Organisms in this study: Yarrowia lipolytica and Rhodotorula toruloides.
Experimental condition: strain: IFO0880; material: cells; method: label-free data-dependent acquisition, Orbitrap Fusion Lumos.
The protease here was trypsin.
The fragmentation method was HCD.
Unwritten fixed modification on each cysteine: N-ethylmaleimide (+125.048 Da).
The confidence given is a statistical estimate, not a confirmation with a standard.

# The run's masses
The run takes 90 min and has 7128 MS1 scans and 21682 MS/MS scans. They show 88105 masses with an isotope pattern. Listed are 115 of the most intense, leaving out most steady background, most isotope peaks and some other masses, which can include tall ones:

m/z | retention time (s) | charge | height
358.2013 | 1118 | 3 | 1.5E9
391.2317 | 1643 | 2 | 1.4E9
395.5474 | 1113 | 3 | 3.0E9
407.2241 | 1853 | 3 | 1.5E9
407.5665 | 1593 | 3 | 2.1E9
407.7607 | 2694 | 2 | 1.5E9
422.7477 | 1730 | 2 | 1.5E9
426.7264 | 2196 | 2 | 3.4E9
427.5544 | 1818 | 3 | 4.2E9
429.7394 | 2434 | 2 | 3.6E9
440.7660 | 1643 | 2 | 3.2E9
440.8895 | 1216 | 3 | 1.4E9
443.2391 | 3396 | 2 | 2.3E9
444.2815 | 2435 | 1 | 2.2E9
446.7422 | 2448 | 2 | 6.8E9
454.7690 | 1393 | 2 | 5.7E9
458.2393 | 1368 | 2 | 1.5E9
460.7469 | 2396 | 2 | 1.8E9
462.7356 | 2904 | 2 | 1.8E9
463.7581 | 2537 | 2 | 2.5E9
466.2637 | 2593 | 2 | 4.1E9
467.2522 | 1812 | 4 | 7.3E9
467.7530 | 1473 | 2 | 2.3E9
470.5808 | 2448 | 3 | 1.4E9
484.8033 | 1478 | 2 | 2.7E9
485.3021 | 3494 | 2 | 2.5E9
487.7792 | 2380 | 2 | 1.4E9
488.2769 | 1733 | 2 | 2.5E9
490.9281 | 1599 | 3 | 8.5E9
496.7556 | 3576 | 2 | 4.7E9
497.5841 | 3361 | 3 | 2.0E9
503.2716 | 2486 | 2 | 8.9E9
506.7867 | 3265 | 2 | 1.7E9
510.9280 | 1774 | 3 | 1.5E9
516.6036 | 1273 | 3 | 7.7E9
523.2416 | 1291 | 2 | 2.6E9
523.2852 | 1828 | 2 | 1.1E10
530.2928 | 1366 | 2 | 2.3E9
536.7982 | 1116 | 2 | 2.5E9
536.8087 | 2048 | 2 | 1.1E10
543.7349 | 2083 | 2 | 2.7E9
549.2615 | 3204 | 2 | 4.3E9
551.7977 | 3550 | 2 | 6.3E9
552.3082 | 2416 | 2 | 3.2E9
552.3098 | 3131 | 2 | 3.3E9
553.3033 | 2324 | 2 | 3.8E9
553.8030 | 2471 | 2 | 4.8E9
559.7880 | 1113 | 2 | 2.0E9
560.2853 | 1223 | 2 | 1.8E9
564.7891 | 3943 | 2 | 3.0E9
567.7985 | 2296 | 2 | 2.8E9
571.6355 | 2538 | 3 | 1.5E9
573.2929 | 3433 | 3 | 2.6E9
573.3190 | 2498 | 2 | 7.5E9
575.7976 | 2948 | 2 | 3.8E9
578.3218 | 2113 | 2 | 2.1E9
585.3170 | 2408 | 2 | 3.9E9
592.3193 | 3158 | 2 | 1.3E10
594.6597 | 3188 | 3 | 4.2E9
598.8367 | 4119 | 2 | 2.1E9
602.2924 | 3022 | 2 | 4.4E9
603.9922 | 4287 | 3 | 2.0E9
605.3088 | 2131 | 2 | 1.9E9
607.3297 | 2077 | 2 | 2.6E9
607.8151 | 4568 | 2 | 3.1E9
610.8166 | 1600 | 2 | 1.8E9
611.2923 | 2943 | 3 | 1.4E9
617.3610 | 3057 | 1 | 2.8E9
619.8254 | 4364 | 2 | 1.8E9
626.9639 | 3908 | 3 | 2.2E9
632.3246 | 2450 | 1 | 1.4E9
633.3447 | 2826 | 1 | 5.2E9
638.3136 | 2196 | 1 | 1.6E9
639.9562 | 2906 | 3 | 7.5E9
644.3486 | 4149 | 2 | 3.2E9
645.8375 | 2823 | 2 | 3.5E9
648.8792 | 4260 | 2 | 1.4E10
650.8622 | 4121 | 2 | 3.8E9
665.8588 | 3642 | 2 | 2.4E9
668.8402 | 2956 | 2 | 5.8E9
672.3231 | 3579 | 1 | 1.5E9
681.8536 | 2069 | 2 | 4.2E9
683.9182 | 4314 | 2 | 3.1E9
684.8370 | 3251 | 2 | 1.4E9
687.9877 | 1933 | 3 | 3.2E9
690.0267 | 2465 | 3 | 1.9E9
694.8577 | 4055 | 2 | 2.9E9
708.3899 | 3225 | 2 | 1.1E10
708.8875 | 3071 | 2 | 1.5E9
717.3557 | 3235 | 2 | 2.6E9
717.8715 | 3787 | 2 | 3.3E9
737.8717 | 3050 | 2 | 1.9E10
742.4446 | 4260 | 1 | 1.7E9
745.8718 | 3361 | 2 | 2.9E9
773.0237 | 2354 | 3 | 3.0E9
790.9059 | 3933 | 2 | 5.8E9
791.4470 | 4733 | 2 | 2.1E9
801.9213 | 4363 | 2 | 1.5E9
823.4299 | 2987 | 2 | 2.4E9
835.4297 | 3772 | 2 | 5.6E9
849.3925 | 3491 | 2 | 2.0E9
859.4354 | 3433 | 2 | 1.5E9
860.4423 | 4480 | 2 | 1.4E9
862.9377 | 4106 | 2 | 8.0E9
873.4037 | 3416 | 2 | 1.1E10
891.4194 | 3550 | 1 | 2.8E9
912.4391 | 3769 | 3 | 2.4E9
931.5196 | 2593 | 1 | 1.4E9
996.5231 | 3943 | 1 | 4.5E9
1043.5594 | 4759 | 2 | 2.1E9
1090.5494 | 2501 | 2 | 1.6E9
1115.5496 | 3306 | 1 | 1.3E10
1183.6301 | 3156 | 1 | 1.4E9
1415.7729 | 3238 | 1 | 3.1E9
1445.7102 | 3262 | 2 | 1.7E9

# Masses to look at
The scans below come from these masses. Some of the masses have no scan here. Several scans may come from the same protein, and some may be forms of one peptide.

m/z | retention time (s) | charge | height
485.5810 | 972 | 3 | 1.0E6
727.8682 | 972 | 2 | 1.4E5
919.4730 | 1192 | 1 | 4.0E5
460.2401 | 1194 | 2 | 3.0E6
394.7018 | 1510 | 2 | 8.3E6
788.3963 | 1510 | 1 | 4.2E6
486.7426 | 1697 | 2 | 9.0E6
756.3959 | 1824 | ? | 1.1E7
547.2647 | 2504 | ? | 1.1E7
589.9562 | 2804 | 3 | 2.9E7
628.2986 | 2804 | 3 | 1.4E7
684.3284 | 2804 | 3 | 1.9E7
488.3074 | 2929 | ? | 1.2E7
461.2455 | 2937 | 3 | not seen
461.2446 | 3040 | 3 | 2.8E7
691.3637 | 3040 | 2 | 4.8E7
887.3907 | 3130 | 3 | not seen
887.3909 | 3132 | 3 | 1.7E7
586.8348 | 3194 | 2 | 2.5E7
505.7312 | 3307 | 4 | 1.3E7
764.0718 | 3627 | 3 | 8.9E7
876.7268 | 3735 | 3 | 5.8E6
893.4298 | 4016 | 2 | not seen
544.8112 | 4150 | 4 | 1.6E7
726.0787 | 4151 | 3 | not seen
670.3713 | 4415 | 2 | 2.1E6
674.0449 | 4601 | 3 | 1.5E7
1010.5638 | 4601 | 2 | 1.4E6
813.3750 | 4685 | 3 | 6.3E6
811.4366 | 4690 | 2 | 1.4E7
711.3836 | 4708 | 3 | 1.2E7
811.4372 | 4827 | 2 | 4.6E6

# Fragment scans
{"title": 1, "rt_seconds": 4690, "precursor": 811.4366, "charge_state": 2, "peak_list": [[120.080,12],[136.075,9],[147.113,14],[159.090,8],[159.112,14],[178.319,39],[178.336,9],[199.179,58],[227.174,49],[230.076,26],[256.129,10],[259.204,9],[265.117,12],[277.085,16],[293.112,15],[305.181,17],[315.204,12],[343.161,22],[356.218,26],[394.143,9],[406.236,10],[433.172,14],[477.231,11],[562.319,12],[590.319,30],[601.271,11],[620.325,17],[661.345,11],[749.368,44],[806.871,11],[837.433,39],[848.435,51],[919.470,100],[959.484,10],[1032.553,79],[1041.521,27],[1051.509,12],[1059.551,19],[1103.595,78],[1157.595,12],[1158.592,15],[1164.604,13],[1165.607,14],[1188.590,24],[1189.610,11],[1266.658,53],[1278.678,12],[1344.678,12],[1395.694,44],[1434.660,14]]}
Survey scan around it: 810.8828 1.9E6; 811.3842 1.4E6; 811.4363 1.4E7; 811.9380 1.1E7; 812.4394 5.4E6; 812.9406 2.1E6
First choice: LLEYALAVEDVTSAK
How sure: almost certain
What each peak is: 136.075 -> immonium Y; 147.113 -> y1; 199.179 -> a2; 227.174 -> b2; 265.117 -> int. EY-28; 293.112 -> int. EY; 305.181 -> y3; 356.218 -> b3; 477.231 -> int. LEYA; 562.319 -> a5; 590.319 -> b5; 620.325 -> y6; 749.368 -> y7; 848.435 -> y8; 919.470 -> y9; 1032.553 -> y10; 1103.595 -> y11; 1266.658 -> y12; 1395.694 -> y13

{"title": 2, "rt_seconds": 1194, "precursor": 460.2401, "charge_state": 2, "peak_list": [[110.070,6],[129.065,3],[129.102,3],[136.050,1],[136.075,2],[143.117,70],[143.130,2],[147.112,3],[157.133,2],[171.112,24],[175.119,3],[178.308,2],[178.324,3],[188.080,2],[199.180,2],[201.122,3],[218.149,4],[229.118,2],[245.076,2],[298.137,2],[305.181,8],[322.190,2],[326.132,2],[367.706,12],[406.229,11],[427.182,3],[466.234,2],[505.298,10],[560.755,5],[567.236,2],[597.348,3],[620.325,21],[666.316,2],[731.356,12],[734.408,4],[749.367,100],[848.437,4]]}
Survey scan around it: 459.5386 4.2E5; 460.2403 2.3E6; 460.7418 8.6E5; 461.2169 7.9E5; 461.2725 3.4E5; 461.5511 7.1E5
Relative to scan 1, this peptide measures about 702.39 Da lighter. Recurring here: scan 1's y1, y3, y6, y7 and y8.
First choice: AVEDVTSAK
How sure: almost certain
What each peak is: 129.102 -> y1-18; 143.117 -> a2; 147.112 -> y1; 171.112 -> b2; 201.122 -> y2-17; 218.149 -> y2; 229.118 -> int. VE; 245.076 -> int. ED; 305.181 -> y3; 406.229 -> y4; 505.298 -> y5; 620.325 -> y6; 731.356 -> y7-18; 749.367 -> y7; 848.437 -> y8

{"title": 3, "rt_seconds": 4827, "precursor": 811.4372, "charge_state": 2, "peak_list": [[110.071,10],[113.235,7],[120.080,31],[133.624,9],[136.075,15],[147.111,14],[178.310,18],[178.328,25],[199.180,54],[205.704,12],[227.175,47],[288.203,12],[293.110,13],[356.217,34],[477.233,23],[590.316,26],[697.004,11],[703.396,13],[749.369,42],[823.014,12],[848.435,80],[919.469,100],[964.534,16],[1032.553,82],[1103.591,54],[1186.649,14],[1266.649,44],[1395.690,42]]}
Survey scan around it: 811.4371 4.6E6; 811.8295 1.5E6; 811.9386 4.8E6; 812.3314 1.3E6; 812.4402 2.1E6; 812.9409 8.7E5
Same precursor as scan 1, but 2 min later. Recurring here: that scan's y1, y7, y8, y9, y10, y11, y12 and y13.
First choice: LLEYALAVEDVTSAK
How sure: almost certain
What each peak is: 136.075 -> immonium Y; 147.111 -> y1; 199.180 -> a2; 227.175 -> b2; 293.110 -> int. EY; 356.217 -> b3; 477.233 -> int. LEYA; 590.316 -> b5; 703.396 -> b6; 749.369 -> y7; 848.435 -> y8; 919.469 -> y9; 1032.553 -> y10; 1103.591 -> y11; 1266.649 -> y12; 1395.690 -> y13

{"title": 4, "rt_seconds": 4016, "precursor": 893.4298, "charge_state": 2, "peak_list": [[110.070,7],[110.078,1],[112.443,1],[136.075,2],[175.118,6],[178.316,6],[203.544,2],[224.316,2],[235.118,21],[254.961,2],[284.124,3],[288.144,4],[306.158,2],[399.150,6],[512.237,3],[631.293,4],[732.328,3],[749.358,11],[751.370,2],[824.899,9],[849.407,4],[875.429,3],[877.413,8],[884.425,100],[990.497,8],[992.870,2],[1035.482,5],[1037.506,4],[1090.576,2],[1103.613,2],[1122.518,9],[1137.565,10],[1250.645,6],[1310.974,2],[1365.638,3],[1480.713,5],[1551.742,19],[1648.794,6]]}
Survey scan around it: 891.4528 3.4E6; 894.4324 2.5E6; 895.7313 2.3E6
First choice: HPADDIFIQPFNTDR
How sure: almost certain
What each peak is: 110.070 -> immonium H; 175.118 -> y1; 235.118 -> b2; 284.124 -> int. PAD; 288.144 -> b3-18; 306.158 -> b3; 399.150 -> int. PADD; 512.237 -> int. PADDI; 631.293 -> b6-18; 732.328 -> y6-17; 749.358 -> y6; 824.899 -> y14^2; 877.413 -> y7; 884.425 -> prec-18^2; 990.497 -> y8; 1037.506 -> b9; 1137.565 -> y9; 1250.645 -> y10; 1480.713 -> y12; 1551.742 -> y13; 1648.794 -> y14

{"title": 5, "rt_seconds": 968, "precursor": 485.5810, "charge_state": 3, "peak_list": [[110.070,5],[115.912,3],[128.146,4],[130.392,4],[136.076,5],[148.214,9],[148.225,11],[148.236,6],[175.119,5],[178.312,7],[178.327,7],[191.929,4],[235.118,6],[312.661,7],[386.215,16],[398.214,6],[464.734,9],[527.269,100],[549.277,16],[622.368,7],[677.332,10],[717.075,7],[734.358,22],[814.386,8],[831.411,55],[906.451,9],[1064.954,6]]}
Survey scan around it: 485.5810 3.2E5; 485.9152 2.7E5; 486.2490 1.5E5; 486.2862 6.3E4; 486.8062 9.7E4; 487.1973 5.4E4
First choice: RQAGGGPPGQYPNR
How sure: almost certain
What each peak is: 136.076 -> immonium Y; 175.119 -> y1; 312.661 -> b7^2; 386.215 -> y3; 464.734 -> y8^2; 527.269 -> b6; 549.277 -> y4; 677.332 -> y5; 734.358 -> y6; 814.386 -> y7-17; 831.411 -> y7; 906.451 -> b10

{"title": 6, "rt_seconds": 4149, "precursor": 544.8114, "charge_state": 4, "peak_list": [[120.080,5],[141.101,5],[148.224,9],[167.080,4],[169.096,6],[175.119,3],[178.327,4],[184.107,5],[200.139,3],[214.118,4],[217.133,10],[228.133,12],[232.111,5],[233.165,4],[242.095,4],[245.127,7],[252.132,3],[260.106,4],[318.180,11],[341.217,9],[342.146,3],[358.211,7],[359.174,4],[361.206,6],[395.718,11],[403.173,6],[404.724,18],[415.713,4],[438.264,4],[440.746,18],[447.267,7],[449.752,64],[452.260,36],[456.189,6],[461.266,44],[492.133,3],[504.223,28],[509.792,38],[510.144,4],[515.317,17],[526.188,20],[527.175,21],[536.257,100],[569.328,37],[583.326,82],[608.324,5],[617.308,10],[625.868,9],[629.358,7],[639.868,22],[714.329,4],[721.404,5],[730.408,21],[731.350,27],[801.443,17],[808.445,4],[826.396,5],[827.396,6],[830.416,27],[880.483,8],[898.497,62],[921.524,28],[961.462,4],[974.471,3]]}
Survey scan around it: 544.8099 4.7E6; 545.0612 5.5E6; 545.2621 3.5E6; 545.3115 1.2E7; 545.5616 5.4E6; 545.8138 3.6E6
First choice: RVSQHLSLPFLPATNPSLAK
How sure: almost certain
What each peak is: 120.080 -> b2-17^2; 141.101 -> int. PA-28; 169.096 -> int. PA; 200.139 -> y2-18; 217.133 -> int. PF-28; 245.127 -> int. PF; 358.211 -> int. LPF; 361.206 -> b6^2; 395.718 -> b7-18^2; 404.724 -> b7^2; 440.746 -> y9-18^2; 449.752 -> y9^2; 452.260 -> b8-18^2; 461.266 -> b8^2; 509.792 -> b9^2; 515.317 -> y5; 569.328 -> y16^3; 583.326 -> b10^2; 608.324 -> b5; 629.358 -> y6; 639.868 -> b11^2; 721.404 -> b6; 730.408 -> y7; 801.443 -> y8; 808.445 -> b7; 880.483 -> y9-18; 898.497 -> y9; 921.524 -> b8

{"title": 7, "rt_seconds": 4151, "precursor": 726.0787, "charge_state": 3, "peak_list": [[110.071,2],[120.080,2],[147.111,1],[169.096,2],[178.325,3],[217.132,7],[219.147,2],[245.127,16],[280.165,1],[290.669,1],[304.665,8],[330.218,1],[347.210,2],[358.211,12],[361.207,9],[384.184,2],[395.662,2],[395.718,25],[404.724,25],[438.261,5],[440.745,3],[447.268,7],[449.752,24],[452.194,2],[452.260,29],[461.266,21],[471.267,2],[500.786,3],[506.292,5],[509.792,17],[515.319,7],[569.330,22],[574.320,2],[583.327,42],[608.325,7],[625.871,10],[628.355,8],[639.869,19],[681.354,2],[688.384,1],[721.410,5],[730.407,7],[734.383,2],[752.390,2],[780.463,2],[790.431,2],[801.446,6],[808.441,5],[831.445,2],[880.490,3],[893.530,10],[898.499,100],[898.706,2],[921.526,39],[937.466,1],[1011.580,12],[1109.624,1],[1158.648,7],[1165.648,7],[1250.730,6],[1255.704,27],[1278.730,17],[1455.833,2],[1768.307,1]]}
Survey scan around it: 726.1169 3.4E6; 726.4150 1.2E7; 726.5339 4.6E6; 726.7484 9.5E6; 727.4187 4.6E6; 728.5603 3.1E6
The same neutral mass as scan 6, at another charge and at about the same time. Shared peaks include scan 6's b9^2, b10^2, b11^2, y5, y7, y8, y9 and y9^2.
First choice: RVSQHLSLPFLPATNPSLAK
How sure: almost certain
What each peak is: 110.071 -> immonium H; 120.080 -> b2-17^2; 147.111 -> y1; 169.096 -> int. PA; 217.132 -> int. PF-28; 245.127 -> int. PF; 304.665 -> b5^2; 358.211 -> int. LPF; 361.207 -> b6^2; 384.184 -> int. PATN; 395.718 -> b7-18^2; 404.724 -> b7^2; 440.745 -> y9-18^2; 449.752 -> y9^2; 452.260 -> b8-18^2; 461.266 -> b8^2; 471.267 -> b4; 500.786 -> b9-18^2; 506.292 -> y10^2; 509.792 -> b9^2; 515.319 -> y5; 574.320 -> b10-18^2; 583.327 -> b10^2; 608.325 -> b5; 628.355 -> y12^2; 639.869 -> b11^2; 721.410 -> b6; 730.407 -> y7; 790.431 -> b7-18; 801.446 -> y8; 808.441 -> b7; 880.490 -> y9-18; 893.530 -> a8; 898.499 -> y9; 921.526 -> b8; 1011.580 -> y10; 1158.648 -> y11; 1165.648 -> b10; 1250.730 -> a11; 1255.704 -> y12; 1278.730 -> b11

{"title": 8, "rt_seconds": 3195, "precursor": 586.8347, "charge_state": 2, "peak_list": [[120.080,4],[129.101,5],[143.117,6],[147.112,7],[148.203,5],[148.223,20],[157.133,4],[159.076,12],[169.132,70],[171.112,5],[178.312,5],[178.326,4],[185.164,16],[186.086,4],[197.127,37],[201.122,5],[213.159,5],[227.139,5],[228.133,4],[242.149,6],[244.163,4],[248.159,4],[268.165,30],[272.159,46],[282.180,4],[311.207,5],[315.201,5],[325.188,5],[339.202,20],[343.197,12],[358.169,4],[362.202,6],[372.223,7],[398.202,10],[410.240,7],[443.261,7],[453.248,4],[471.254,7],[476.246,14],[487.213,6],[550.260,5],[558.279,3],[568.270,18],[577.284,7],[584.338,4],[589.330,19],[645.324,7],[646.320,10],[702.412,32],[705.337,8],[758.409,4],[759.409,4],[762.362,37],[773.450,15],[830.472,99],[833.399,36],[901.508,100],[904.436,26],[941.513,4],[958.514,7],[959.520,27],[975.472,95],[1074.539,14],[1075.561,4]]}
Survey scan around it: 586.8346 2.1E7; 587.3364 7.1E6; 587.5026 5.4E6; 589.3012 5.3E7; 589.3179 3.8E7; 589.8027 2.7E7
First choice: TGIAGALLNGSAK
How sure: almost certain
What each peak is: 129.101 -> y1-18; 147.112 -> y1; 159.076 -> b2; 201.122 -> y2-17; 242.149 -> int. GIA; 244.163 -> a3; 272.159 -> b3; 315.201 -> a4; 325.188 -> b4-18; 343.197 -> b4; 362.202 -> y4; 443.261 -> a6; 453.248 -> b6-18; 471.254 -> b6; 476.246 -> y5; 584.338 -> b7; 589.330 -> y6; 702.412 -> y7; 773.450 -> y8; 830.472 -> y9; 901.508 -> y10

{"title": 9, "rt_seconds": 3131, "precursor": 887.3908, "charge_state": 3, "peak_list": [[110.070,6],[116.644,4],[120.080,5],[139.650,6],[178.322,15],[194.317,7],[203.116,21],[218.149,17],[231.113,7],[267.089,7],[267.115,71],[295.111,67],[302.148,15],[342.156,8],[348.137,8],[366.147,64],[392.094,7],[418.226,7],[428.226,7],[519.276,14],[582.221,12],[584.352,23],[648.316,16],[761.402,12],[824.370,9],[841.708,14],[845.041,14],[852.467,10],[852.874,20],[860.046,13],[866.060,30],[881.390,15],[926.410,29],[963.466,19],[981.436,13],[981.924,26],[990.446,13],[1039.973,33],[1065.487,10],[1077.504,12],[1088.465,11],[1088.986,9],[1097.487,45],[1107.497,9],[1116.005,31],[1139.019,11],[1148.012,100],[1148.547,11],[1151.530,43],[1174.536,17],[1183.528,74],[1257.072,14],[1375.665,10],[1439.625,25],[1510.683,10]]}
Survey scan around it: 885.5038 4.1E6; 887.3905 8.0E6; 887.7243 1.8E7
First choice: M(+15.99)FATDVQFGHAGSM(+15.99)ANSDLETAEAK
How sure: almost certain
What each peak is: 110.070 -> immonium H; 120.080 -> immonium F; 218.149 -> y2; 231.113 -> b2-64; 267.115 -> a2; 295.111 -> b2; 302.148 -> b3-64; 342.156 -> int. FGH; 348.137 -> b3-18; 366.147 -> b3; 418.226 -> y4; 519.276 -> y5; 582.221 -> b5; 648.316 -> y6; 761.402 -> y7; 824.370 -> y16^2; 852.874 -> y17^2; 866.060 -> prec-64^3; 881.390 -> prec-18^3; 926.410 -> y18^2; 963.466 -> y9; 981.436 -> y19-18^2; 981.924 -> y19-17^2; 990.446 -> y19^2; 1039.973 -> y20^2; 1065.487 -> y21-64^2; 1077.504 -> y10; 1097.487 -> y21^2; 1116.005 -> y22-64^2; 1148.012 -> y22^2; 1148.547 -> y11; 1151.530 -> y23-64^2; 1174.536 -> y23-18^2; 1183.528 -> y23^2; 1257.072 -> y24^2; 1439.625 -> y14

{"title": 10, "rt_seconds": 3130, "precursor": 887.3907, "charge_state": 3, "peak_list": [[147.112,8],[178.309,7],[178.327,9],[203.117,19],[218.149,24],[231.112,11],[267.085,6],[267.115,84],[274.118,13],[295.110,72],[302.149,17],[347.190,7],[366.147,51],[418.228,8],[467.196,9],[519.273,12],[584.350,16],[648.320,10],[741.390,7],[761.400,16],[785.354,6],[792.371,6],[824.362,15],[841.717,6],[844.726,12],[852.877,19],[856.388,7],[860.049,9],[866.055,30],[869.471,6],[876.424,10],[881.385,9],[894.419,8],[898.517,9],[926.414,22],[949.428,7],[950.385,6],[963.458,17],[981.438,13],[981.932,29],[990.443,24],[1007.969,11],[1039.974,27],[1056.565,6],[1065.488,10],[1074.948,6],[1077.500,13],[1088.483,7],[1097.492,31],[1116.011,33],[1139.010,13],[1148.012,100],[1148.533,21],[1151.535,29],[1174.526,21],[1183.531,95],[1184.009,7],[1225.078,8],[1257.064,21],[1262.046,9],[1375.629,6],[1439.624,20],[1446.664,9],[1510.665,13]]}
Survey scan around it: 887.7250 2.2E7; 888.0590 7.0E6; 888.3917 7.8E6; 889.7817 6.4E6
The same precursor as scan 9 and at about the same time. Recurring here: scan 9's y17^2, y18^2, y19^2, y20^2, y21^2, y22^2, y23^2 and y24^2.
First choice: M(+15.99)FATDVQFGHAGSM(+15.99)ANSDLETAEAK
How sure: almost certain
What each peak is: 147.112 -> y1; 218.149 -> y2; 231.112 -> b2-64; 267.115 -> a2; 295.110 -> b2; 302.149 -> b3-64; 347.190 -> y3; 366.147 -> b3; 418.228 -> y4; 467.196 -> b4; 519.273 -> y5; 648.320 -> y6; 761.400 -> y7; 792.371 -> y16-64^2; 824.362 -> y16^2; 852.877 -> y17^2; 866.055 -> prec-64^3; 876.424 -> y8; 881.385 -> prec-18^3; 926.414 -> y18^2; 950.385 -> b18^2; 963.458 -> y9; 981.438 -> y19-18^2; 981.932 -> y19-17^2; 990.443 -> y19^2; 1007.969 -> y20-64^2; 1039.974 -> y20^2; 1065.488 -> y21-64^2; 1077.500 -> y10; 1088.483 -> y21-18^2; 1097.492 -> y21^2; 1116.011 -> y22-64^2; 1139.010 -> y22-18^2; 1148.012 -> y22^2; 1148.533 -> y11; 1151.535 -> y23-64^2; 1174.526 -> y23-18^2; 1183.531 -> y23^2; 1257.064 -> y24^2; 1375.629 -> y14-64; 1439.624 -> y14; 1446.664 -> y15-64; 1510.665 -> y15

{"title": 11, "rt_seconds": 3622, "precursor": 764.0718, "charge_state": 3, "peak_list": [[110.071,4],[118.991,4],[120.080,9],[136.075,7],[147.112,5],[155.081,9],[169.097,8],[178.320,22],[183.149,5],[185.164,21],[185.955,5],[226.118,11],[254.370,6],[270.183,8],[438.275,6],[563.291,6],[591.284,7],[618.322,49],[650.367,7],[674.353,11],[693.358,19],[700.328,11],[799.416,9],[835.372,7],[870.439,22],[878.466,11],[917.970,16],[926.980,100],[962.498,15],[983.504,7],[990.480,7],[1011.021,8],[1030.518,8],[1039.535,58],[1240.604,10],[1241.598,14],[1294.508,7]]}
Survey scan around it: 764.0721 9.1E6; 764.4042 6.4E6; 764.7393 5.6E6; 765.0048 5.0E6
First choice: VLGPAPSAGQTTGLGLGLATHDEK
How sure: more likely than not
What each peak is: 110.071 -> immonium H; 147.112 -> y1; 155.081 -> int. GP; 169.097 -> int. PA; 185.164 -> a2; 226.118 -> int. GPA; 270.183 -> b3; 438.275 -> b5; 674.353 -> y21^3; 693.358 -> y22^3; 700.328 -> y6; 799.416 -> y16^2; 870.439 -> y8; 878.466 -> b10; 917.970 -> y19-18^2; 926.980 -> y19^2; 962.498 -> y20^2; 983.504 -> y9; 1011.021 -> y21^2; 1030.518 -> y22-18^2; 1039.535 -> y22^2

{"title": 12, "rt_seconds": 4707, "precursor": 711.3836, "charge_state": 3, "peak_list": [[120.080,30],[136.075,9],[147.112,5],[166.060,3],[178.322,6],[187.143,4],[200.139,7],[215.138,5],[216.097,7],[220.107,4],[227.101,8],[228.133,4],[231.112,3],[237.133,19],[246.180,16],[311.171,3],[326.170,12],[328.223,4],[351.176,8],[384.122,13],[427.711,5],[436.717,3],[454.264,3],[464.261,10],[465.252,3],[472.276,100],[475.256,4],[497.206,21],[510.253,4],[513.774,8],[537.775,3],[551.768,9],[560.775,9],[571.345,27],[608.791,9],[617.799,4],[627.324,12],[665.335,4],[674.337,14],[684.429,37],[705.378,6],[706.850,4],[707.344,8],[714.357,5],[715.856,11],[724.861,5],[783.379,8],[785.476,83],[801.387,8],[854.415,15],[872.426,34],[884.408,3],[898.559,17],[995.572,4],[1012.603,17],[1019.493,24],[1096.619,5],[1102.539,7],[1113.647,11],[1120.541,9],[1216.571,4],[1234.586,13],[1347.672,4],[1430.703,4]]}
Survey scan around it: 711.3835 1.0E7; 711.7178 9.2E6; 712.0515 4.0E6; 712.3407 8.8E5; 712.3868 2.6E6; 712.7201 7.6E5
First choice: VHNLYSSAFTNLTLVPEVK
How sure: almost certain
What each peak is: 120.080 -> immonium F; 136.075 -> immonium Y; 147.112 -> y1; 187.143 -> int. LT-28; 200.139 -> int. NL-28; 215.138 -> int. LT; 216.097 -> int. TN; 227.101 -> int. PE; 228.133 -> int. NL; 237.133 -> b2; 246.180 -> y2; 326.170 -> int. VPE; 328.223 -> int. LTL; 351.176 -> b3; 427.711 -> b8-18^2; 436.717 -> b8^2; 454.264 -> y4-18; 464.261 -> b4; 472.276 -> y4; 510.253 -> b9^2; 551.768 -> b10-18^2; 560.775 -> b10^2; 571.345 -> y5; 608.791 -> b11-18^2; 617.799 -> b11^2; 627.324 -> b5; 665.335 -> b12-18^2; 674.337 -> b12^2; 684.429 -> y6; 705.378 -> prec-18^3; 714.357 -> b6; 715.856 -> b13-18^2; 724.861 -> b13^2; 783.379 -> b7-18; 785.476 -> y7; 801.387 -> b7; 854.415 -> b8-18; 872.426 -> b8; 898.559 -> y8; 995.572 -> y9-17; 1012.603 -> y9; 1019.493 -> b9; 1096.619 -> y10-17; 1102.539 -> b10-18; 1113.647 -> y10; 1120.541 -> b10; 1216.571 -> b11-18; 1234.586 -> b11; 1347.672 -> b12; 1430.703 -> b13-18

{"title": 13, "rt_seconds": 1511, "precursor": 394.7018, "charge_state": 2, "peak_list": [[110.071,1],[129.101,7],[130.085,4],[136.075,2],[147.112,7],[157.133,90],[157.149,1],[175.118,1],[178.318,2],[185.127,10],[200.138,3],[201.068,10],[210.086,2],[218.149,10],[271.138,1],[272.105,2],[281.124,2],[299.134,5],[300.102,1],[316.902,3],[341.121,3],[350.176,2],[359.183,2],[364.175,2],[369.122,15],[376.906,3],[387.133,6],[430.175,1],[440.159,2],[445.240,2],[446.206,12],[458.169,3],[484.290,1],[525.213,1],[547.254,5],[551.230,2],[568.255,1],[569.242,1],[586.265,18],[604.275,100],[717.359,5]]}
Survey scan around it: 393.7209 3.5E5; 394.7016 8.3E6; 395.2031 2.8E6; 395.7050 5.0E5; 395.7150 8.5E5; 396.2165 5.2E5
First choice: AIGTCAK
How sure: almost certain
What each peak is: 129.101 -> y1-18; 130.085 -> y1-17; 147.112 -> y1; 157.133 -> a2; 185.127 -> b2; 200.138 -> y2-18; 218.149 -> y2; 272.105 -> int. CA-28; 300.102 -> int. CA; 350.176 -> y6-18^2; 359.183 -> y6^2; 369.122 -> int. GTC-18; 387.133 -> int. GTC; 446.206 -> y3; 458.169 -> int. GTCA; 547.254 -> y4; 586.265 -> y5-18; 604.275 -> y5; 717.359 -> y6

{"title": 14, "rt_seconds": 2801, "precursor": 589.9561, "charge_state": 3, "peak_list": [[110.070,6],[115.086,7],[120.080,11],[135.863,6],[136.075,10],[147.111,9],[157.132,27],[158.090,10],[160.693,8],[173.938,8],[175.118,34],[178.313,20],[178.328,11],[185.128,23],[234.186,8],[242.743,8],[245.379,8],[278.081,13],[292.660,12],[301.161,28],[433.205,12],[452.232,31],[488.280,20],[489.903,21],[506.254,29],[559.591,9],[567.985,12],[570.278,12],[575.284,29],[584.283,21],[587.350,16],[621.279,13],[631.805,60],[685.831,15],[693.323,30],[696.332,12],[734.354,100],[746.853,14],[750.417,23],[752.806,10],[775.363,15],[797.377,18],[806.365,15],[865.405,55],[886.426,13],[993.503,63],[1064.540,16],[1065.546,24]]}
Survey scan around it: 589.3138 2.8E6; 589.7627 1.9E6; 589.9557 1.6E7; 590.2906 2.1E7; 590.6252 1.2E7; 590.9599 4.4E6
First choice: SGRPWYRPFDETTR
How sure: almost certain
What each peak is: 120.080 -> immonium F; 136.075 -> immonium Y; 158.090 -> y1-17; 175.118 -> y1; 301.161 -> b3; 433.205 -> y7^2; 452.232 -> b7^2; 489.903 -> y11^3; 506.254 -> y4; 621.279 -> y5; 631.805 -> b10^2; 685.831 -> y10^2; 696.332 -> b11^2; 734.354 -> y11^2; 746.853 -> b12^2; 797.377 -> b13^2; 865.405 -> y7; 886.426 -> b7-17

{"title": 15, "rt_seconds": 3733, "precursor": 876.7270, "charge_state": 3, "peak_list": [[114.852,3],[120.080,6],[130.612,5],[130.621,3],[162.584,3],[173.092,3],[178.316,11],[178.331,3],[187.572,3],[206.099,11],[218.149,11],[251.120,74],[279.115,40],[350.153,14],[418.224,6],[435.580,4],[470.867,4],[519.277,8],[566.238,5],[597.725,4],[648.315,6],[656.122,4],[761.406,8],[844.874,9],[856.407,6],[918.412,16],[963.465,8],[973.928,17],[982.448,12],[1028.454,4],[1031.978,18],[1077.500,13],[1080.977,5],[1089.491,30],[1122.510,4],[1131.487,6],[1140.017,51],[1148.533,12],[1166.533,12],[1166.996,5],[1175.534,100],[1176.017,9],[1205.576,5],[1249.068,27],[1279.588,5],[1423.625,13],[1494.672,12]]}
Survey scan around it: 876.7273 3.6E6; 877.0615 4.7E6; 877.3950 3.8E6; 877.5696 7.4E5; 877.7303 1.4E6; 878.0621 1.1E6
Relative to scan 10, this peptide measures about 31.99 Da lighter. Recurring here: that scan's y2, y4, y5, y6, y7, y9, y10 and y11.
First choice: MFATDVQFGHAGSMANSDLETAEAK
How sure: almost certain
What each peak is: 120.080 -> immonium F; 173.092 -> int. AT; 218.149 -> y2; 251.120 -> a2; 279.115 -> b2; 350.153 -> b3; 418.224 -> y4; 519.277 -> y5; 566.238 -> b5; 648.315 -> y6; 761.406 -> y7; 844.874 -> y17^2; 918.412 -> y18^2; 963.465 -> y9; 973.928 -> y19-17^2; 982.448 -> y19^2; 1031.978 -> y20^2; 1077.500 -> y10; 1080.977 -> y21-17^2; 1089.491 -> y21^2; 1131.487 -> y22-17^2; 1140.017 -> y22^2; 1148.533 -> y11; 1166.533 -> y23-18^2; 1175.534 -> y23^2; 1249.068 -> y24^2; 1279.588 -> y12; 1423.625 -> y14; 1494.672 -> y15

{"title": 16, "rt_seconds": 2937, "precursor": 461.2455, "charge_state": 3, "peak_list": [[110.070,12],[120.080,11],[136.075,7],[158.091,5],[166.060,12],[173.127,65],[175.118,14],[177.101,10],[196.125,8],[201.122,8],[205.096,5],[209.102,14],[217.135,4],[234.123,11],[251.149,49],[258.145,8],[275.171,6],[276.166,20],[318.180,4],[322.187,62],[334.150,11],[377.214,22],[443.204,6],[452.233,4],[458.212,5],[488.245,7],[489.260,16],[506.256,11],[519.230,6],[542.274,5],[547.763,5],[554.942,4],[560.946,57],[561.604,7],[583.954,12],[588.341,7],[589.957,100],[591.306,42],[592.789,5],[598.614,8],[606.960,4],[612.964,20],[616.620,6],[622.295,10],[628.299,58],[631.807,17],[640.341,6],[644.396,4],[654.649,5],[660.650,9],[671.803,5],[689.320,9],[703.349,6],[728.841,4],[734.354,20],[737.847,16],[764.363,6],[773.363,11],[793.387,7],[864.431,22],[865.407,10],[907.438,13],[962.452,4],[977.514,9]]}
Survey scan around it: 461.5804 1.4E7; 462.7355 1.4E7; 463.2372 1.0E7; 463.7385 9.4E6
First choice: SIGFIAH(+15.99)HLDQK
How sure: more likely than not
What each peak is: 110.070 -> immonium H; 120.080 -> immonium F; 173.127 -> a2; 201.122 -> b2; 258.145 -> b3; 275.171 -> y2; 318.180 -> int. IGF; 489.260 -> y8^2; 519.230 -> int. H(+15.99)HLD; 591.306 -> y10^2; 640.341 -> y5; 793.387 -> y6; 864.431 -> y7; 977.514 -> y8

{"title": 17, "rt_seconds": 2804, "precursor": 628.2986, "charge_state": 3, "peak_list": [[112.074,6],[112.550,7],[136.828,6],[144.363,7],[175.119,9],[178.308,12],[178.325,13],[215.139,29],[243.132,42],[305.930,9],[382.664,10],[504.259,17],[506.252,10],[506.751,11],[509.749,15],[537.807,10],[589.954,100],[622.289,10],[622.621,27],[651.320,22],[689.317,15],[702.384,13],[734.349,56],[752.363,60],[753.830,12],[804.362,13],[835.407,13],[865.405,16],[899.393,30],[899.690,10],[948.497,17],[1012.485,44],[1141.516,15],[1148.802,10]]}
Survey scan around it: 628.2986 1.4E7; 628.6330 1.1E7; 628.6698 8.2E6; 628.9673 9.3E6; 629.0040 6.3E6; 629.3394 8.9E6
Compared with scan 14, the neutral mass is about 115.03 Da heavier. The two peak together, so the shorter may have broken off the longer in the ion source. Recurring here: scan 14's y1, y4, y7 and y11^2. Moved by the same mass, divided by the ion's charge: scan 14's b7^2 to 509.749 (b8^2 here), b10^2 to 689.317 (b11^2 here), b11^2 to 753.830 (b12^2 here), b12^2 to 804.362 (b13^2 here).
First choice: DSGRPWYRPFDETTR
How sure: highly likely
What each peak is: 175.119 -> y1; 506.252 -> y4; 509.749 -> b8^2; 589.954 -> y14^3; 622.289 -> prec-18^3; 622.621 -> prec-17^3; 689.317 -> b11^2; 734.349 -> y11^2; 753.830 -> b12^2; 804.362 -> b13^2; 865.405 -> y7

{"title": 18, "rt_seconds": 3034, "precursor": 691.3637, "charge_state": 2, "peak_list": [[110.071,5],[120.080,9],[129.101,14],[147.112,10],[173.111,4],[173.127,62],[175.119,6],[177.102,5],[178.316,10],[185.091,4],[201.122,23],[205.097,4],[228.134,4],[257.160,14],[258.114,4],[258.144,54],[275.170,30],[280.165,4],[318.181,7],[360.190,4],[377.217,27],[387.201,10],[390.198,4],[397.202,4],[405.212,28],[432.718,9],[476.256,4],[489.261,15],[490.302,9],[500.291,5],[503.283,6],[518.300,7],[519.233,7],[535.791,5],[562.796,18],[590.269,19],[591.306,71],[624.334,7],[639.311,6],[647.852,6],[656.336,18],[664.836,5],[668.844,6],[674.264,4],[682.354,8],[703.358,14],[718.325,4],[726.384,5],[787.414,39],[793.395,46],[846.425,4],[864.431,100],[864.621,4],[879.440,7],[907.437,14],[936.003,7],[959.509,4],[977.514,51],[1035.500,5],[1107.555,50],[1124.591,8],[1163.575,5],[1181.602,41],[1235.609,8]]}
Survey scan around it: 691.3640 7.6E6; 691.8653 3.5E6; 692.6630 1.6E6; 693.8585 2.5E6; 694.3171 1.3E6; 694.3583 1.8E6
First choice: SIGFIAHH(+15.99)LDQK
How sure: highly likely
What each peak is: 110.071 -> immonium H; 120.080 -> immonium F; 129.101 -> y1-18; 147.112 -> y1; 173.127 -> a2; 177.102 -> int. GF-28; 201.122 -> b2; 205.097 -> int. GF; 257.160 -> y2-18; 258.144 -> b3; 275.170 -> y2; 318.181 -> int. IGF; 377.217 -> a4; 387.201 -> b4-18; 390.198 -> y3; 397.202 -> y6^2; 405.212 -> b4; 432.718 -> y7^2; 489.261 -> y8^2; 490.302 -> a5; 500.291 -> b5-18; 503.283 -> y4; 518.300 -> b5; 519.233 -> int. HH(+15.99)LD; 562.796 -> y9^2; 591.306 -> y10^2; 639.311 -> y5-17; 647.852 -> y11^2; 656.336 -> y5; 682.354 -> prec-18^2; 726.384 -> b7; 793.395 -> y6; 846.425 -> y7-18; 864.431 -> y7; 879.440 -> b8; 959.509 -> y8-18; 977.514 -> y8; 1107.555 -> b10; 1124.591 -> y9; 1181.602 -> y10; 1235.609 -> b11

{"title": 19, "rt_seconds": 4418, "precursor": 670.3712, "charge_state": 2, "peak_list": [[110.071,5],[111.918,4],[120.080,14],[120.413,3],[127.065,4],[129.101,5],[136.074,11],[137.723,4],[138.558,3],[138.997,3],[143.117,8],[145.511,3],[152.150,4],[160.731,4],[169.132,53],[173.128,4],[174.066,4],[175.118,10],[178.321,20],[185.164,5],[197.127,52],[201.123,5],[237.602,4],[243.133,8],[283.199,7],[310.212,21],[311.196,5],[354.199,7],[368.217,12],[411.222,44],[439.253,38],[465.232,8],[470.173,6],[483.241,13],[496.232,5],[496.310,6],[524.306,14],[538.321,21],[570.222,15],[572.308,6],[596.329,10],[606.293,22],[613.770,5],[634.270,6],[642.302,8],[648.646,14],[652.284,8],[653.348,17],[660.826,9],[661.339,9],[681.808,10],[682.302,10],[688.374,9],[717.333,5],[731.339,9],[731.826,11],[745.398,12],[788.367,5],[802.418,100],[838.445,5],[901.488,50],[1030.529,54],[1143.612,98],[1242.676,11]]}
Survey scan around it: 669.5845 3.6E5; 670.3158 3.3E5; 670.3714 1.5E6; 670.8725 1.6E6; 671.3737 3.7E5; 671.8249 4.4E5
First choice: PVLEVGGWEVVR
How sure: almost certain
What each peak is: 169.132 -> a2; 175.118 -> y1; 197.127 -> b2; 243.133 -> int. LE; 310.212 -> b3; 439.253 -> b4; 538.321 -> b5; 572.308 -> y10^2; 688.374 -> y5; 745.398 -> y6; 802.418 -> y7; 838.445 -> b8; 901.488 -> y8; 1030.529 -> y9; 1143.612 -> y10; 1242.676 -> y11

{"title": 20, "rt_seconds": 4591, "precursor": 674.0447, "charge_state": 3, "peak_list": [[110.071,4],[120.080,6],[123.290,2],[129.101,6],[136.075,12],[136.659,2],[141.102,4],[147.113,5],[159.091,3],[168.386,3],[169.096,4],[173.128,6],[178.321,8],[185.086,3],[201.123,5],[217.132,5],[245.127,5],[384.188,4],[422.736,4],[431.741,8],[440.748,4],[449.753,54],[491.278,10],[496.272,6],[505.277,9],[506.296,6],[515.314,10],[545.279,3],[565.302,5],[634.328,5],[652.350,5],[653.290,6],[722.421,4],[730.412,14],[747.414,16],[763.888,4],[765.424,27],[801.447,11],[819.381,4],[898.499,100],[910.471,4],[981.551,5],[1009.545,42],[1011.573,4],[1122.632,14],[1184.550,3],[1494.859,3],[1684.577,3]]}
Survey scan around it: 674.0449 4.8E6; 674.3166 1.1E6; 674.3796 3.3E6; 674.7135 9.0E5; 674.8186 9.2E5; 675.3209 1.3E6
Against scan 7, this peptide measures about 156.10 Da lighter. The peaks in common include scan 7's y1, y5, y7, y8, y9, y9^2, y10 and y10^2. Moved by the same mass, divided by the ion's charge: that scan's b6 to 565.302 (b5 here), b8 to 765.424 (b7 here), b9^2 to 431.741 (b8^2 here), b10 to 1009.545 (b9 here), b10^2 to 505.277 (b9^2 here).
First choice: VSQHLSLPFLPATNPSLAK
How sure: almost certain
What each peak is: 110.071 -> immonium H; 120.080 -> immonium F; 129.101 -> y1-18; 147.113 -> y1; 169.096 -> b2-18; 201.123 -> y2-17; 217.132 -> int. PF-28; 245.127 -> int. PF; 384.188 -> int. PATN; 422.736 -> b8-18^2; 431.741 -> b8^2; 440.748 -> y9-18^2; 449.753 -> y9^2; 496.272 -> b9-18^2; 505.277 -> b9^2; 506.296 -> y10^2; 515.314 -> y5; 565.302 -> b5; 634.328 -> b6-18; 730.412 -> y7; 747.414 -> b7-18; 765.424 -> b7; 801.447 -> y8; 898.499 -> y9; 981.551 -> a9; 1009.545 -> b9; 1011.573 -> y10; 1122.632 -> b10

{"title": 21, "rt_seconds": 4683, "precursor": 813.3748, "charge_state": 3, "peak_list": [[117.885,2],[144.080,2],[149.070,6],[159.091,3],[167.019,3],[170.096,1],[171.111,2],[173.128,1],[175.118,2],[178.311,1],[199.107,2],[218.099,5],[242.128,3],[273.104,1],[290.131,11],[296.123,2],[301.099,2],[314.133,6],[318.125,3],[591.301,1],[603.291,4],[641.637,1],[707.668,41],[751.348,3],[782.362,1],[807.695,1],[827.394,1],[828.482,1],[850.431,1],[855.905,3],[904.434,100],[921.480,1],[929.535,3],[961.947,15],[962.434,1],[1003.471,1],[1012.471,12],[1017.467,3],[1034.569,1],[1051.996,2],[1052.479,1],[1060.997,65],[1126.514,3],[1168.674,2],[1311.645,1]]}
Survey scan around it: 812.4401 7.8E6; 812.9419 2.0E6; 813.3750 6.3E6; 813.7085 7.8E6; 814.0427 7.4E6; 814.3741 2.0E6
First choice: WMPTDPGCSMYIRPTMIGTR
How sure: highly likely
What each peak is: 159.091 -> immonium W; 171.111 -> int. IG; 175.118 -> y1; 199.107 -> int. PT; 290.131 -> a2; 296.123 -> int. PTD-18; 314.133 -> int. PTD; 318.125 -> b2; 707.668 -> y18^3; 751.348 -> y19^3; 807.695 -> prec-17^3; 827.394 -> y13^2; 855.905 -> y14^2; 904.434 -> y15^2; 961.947 -> y16^2; 1003.471 -> y17-18^2; 1012.471 -> y17^2; 1051.996 -> y18-18^2; 1052.479 -> y18-17^2; 1060.997 -> y18^2; 1126.514 -> y19^2

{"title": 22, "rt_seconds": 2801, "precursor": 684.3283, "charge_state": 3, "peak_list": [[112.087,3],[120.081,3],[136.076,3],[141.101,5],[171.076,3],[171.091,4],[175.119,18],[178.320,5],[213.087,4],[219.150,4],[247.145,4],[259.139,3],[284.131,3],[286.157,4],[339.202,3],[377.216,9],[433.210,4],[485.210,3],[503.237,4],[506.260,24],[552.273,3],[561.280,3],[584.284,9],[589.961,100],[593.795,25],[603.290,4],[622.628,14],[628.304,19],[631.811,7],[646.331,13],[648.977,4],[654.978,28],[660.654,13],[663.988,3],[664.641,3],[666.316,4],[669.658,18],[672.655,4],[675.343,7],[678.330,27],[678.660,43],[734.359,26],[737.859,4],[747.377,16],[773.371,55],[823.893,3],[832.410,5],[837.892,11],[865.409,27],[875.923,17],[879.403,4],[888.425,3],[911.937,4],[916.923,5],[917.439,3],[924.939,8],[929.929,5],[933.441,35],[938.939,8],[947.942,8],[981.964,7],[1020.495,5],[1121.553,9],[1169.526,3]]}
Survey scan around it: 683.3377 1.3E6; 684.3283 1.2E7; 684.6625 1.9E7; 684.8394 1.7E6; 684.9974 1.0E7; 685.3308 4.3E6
Compared with scan 17, the neutral mass is about 168.09 Da heavier. The two peak together, so the shorter may have broken off the longer in the ion source. Shared peaks include that scan's y1, y4, y7, y11^2 and y14^3. Moved by the same mass, divided by the ion's charge: scan 17's b8^2 to 593.795 (b10^2 here), b11^2 to 773.371 (b13^2 here), b12^2 to 837.892 (b14^2 here).
First choice: APDSGRPWYRPFDETTR
How sure: highly likely
What each peak is: 112.087 -> immonium R-17; 120.081 -> immonium F; 136.076 -> immonium Y; 141.101 -> a2; 175.119 -> y1; 213.087 -> int. PD; 259.139 -> y2-17; 284.131 -> b6-17^2; 377.216 -> y3; 433.210 -> y7^2; 506.260 -> y4; 584.284 -> b6; 589.961 -> y14^3; 593.795 -> b10^2; 628.304 -> y15^3; 660.654 -> y16^3; 678.330 -> prec-18^3; 678.660 -> prec-17^3; 734.359 -> y11^2; 773.371 -> b13^2; 832.410 -> y13-17^2; 837.892 -> b14^2; 865.409 -> y7; 875.923 -> y14-17^2; 879.403 -> b15-18^2; 929.929 -> b16-18^2; 933.441 -> y15-17^2; 938.939 -> b16^2; 981.964 -> y16-17^2

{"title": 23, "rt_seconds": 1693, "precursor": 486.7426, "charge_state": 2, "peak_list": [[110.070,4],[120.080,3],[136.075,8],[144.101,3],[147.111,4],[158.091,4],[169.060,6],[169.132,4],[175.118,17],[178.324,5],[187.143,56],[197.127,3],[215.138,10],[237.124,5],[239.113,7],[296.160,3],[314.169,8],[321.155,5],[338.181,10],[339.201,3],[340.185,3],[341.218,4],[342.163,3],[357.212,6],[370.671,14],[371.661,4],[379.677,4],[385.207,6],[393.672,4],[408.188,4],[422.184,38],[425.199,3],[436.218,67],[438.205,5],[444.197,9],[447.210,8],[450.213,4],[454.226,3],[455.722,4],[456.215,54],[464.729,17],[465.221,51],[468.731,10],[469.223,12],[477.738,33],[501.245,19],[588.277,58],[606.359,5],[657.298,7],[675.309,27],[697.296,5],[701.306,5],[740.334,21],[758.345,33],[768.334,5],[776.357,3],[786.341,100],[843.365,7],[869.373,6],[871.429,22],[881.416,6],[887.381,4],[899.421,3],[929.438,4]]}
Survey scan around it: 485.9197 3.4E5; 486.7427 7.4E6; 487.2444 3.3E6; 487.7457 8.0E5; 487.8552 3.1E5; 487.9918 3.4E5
First choice: TIT(-18.01)SSYYR
How sure: about even
Other candidates: TLT(-18.01)SSYYR [about even]
What each peak is, taking the likeliest candidate: 136.075 -> immonium Y; 158.091 -> y1-17; 175.118 -> y1; 187.143 -> a2; 197.127 -> b2-18; 215.138 -> b2; 321.155 -> y2-17; 338.181 -> y2; 357.212 -> a4; 370.671 -> y6-18^2; 379.677 -> y6^2; 385.207 -> b4; 436.218 -> y7^2; 454.226 -> b5-18; 477.738 -> prec-18^2; 501.245 -> y3; 588.277 -> y4; 657.298 -> y5-18; 675.309 -> y5; 740.334 -> y6-18; 758.345 -> y6; 871.429 -> y7

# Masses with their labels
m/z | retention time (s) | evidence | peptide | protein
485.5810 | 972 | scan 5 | RQAGGGPPGQYPNR | BY PROTMAP: gi|342321243|gb|EGU13177.1| Septin [Rhodotorula glutinis ATCC 204091] (A0A0K3CKP7)
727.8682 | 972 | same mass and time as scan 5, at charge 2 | RQAGGGPPGQYPNR | BY PROTMAP: gi|342321243|gb|EGU13177.1| Septin [Rhodotorula glutinis ATCC 204091] (A0A0K3CKP7)
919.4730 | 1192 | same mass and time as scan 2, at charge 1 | AVEDVTSAK | ATP-citrate synthase (A0A0K3CJ29)
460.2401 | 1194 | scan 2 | AVEDVTSAK | ATP-citrate synthase (A0A0K3CJ29)
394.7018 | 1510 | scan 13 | AIGTCAK | ATP-citrate synthase (A0A0K3CJ29)
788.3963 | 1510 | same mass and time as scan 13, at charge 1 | AIGTCAK | ATP-citrate synthase (A0A0K3CJ29)
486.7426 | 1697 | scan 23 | TIT(-18.01)SSYYR (I or L uncertain) | BY PROTMAP: gi|342321243|gb|EGU13177.1| Septin [Rhodotorula glutinis ATCC 204091] (A0A0K3CKP7)
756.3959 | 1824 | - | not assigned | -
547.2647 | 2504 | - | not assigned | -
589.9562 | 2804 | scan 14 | SGRPWYRPFDETTR | ATP-citrate synthase (A0A0K3CJ29)
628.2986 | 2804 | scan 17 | DSGRPWYRPFDETTR | ATP-citrate synthase (A0A0K3CJ29)
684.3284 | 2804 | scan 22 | APDSGRPWYRPFDETTR | ATP-citrate synthase (A0A0K3CJ29)
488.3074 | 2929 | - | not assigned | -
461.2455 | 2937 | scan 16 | SIGFIAH(+15.99)HLDQK (uncertain) | ATP-citrate synthase (A0A0K3CJ29), if the peptide is right
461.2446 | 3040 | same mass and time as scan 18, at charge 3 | SIGFIAHH(+15.99)LDQK | ATP-citrate synthase (A0A0K3CJ29)
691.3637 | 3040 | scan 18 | SIGFIAHH(+15.99)LDQK | ATP-citrate synthase (A0A0K3CJ29)
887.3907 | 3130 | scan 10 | M(+15.99)FATDVQFGHAGSM(+15.99)ANSDLETAEAK | ATP-citrate synthase (A0A0K3CJ29)
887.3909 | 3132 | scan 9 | M(+15.99)FATDVQFGHAGSM(+15.99)ANSDLETAEAK | ATP-citrate synthase (A0A0K3CJ29)
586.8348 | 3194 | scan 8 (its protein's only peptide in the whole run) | TGIAGALLNGSAK | 1-phosphatidylinositol 4-kinase (A0A2T0A0X7) (rests on one peptide)
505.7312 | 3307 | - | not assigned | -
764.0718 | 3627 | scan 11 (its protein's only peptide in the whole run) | VLGPAPSAGQTTGLGLGLATHDEK (uncertain) | Glycosyltransferase family 90 protein (A0A2T0A023), if the peptide is right (rests on one peptide)
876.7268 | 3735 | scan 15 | MFATDVQFGHAGSMANSDLETAEAK | ATP-citrate synthase (A0A0K3CJ29)
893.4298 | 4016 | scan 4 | HPADDIFIQPFNTDR | ATP-citrate synthase (A0A0K3CJ29)
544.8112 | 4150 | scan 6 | RVSQHLSLPFLPATNPSLAK | Protein-serine/threonine kinase (A0A0K3CHW4)
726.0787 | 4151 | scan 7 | RVSQHLSLPFLPATNPSLAK | Protein-serine/threonine kinase (A0A0K3CHW4)
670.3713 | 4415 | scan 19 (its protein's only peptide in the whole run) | PVLEVGGWEVVR | Uncharacterized protein (A0A0K3CRA7) (rests on one peptide)
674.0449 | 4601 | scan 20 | VSQHLSLPFLPATNPSLAK | Protein-serine/threonine kinase (A0A0K3CHW4)
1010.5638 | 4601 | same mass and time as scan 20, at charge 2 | VSQHLSLPFLPATNPSLAK | Protein-serine/threonine kinase (A0A0K3CHW4)
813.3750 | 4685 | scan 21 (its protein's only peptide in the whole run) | WMPTDPGCSMYIRPTMIGTR | branched-chain-amino-acid transaminase (A0A0K3CHZ8) (rests on one peptide)
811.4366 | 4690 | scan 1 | LLEYALAVEDVTSAK | ATP-citrate synthase (A0A0K3CJ29)
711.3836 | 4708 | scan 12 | VHNLYSSAFTNLTLVPEVK | Protein-serine/threonine kinase (A0A0K3CHW4)
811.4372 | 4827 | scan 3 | LLEYALAVEDVTSAK | ATP-citrate synthase (A0A0K3CJ29)

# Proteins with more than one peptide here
- Scans 1, 2, 3, 4, 9, 10, 13, 14, 15, 17, 18 and 22: 9 peptides of ATP-citrate synthase (FGENESH: predicted gene_11.31, A0A0K3CJ29). These scans cover residues 532-548, 794-825, 1053-1067, 1116-1127 and 1136-1150 of its 1157 residues. Scan 16 may belong here too.
- Scans 5 and 23: 2 peptides of BY PROTMAP: gi|342321243|gb|EGU13177.1| Septin [Rhodotorula glutinis ATCC 204091] (FGENESH: predicted gene_9.469, A0A0K3CKP7). These scans cover residues 964-971 and 1093-1106 of its 1126 residues.
- Scans 6, 7, 12 and 20: 3 peptides of Protein-serine/threonine kinase (FGENESH: predicted gene_5.182, A0A0K3CHW4). These scans cover residues 98-136 of its 510 residues.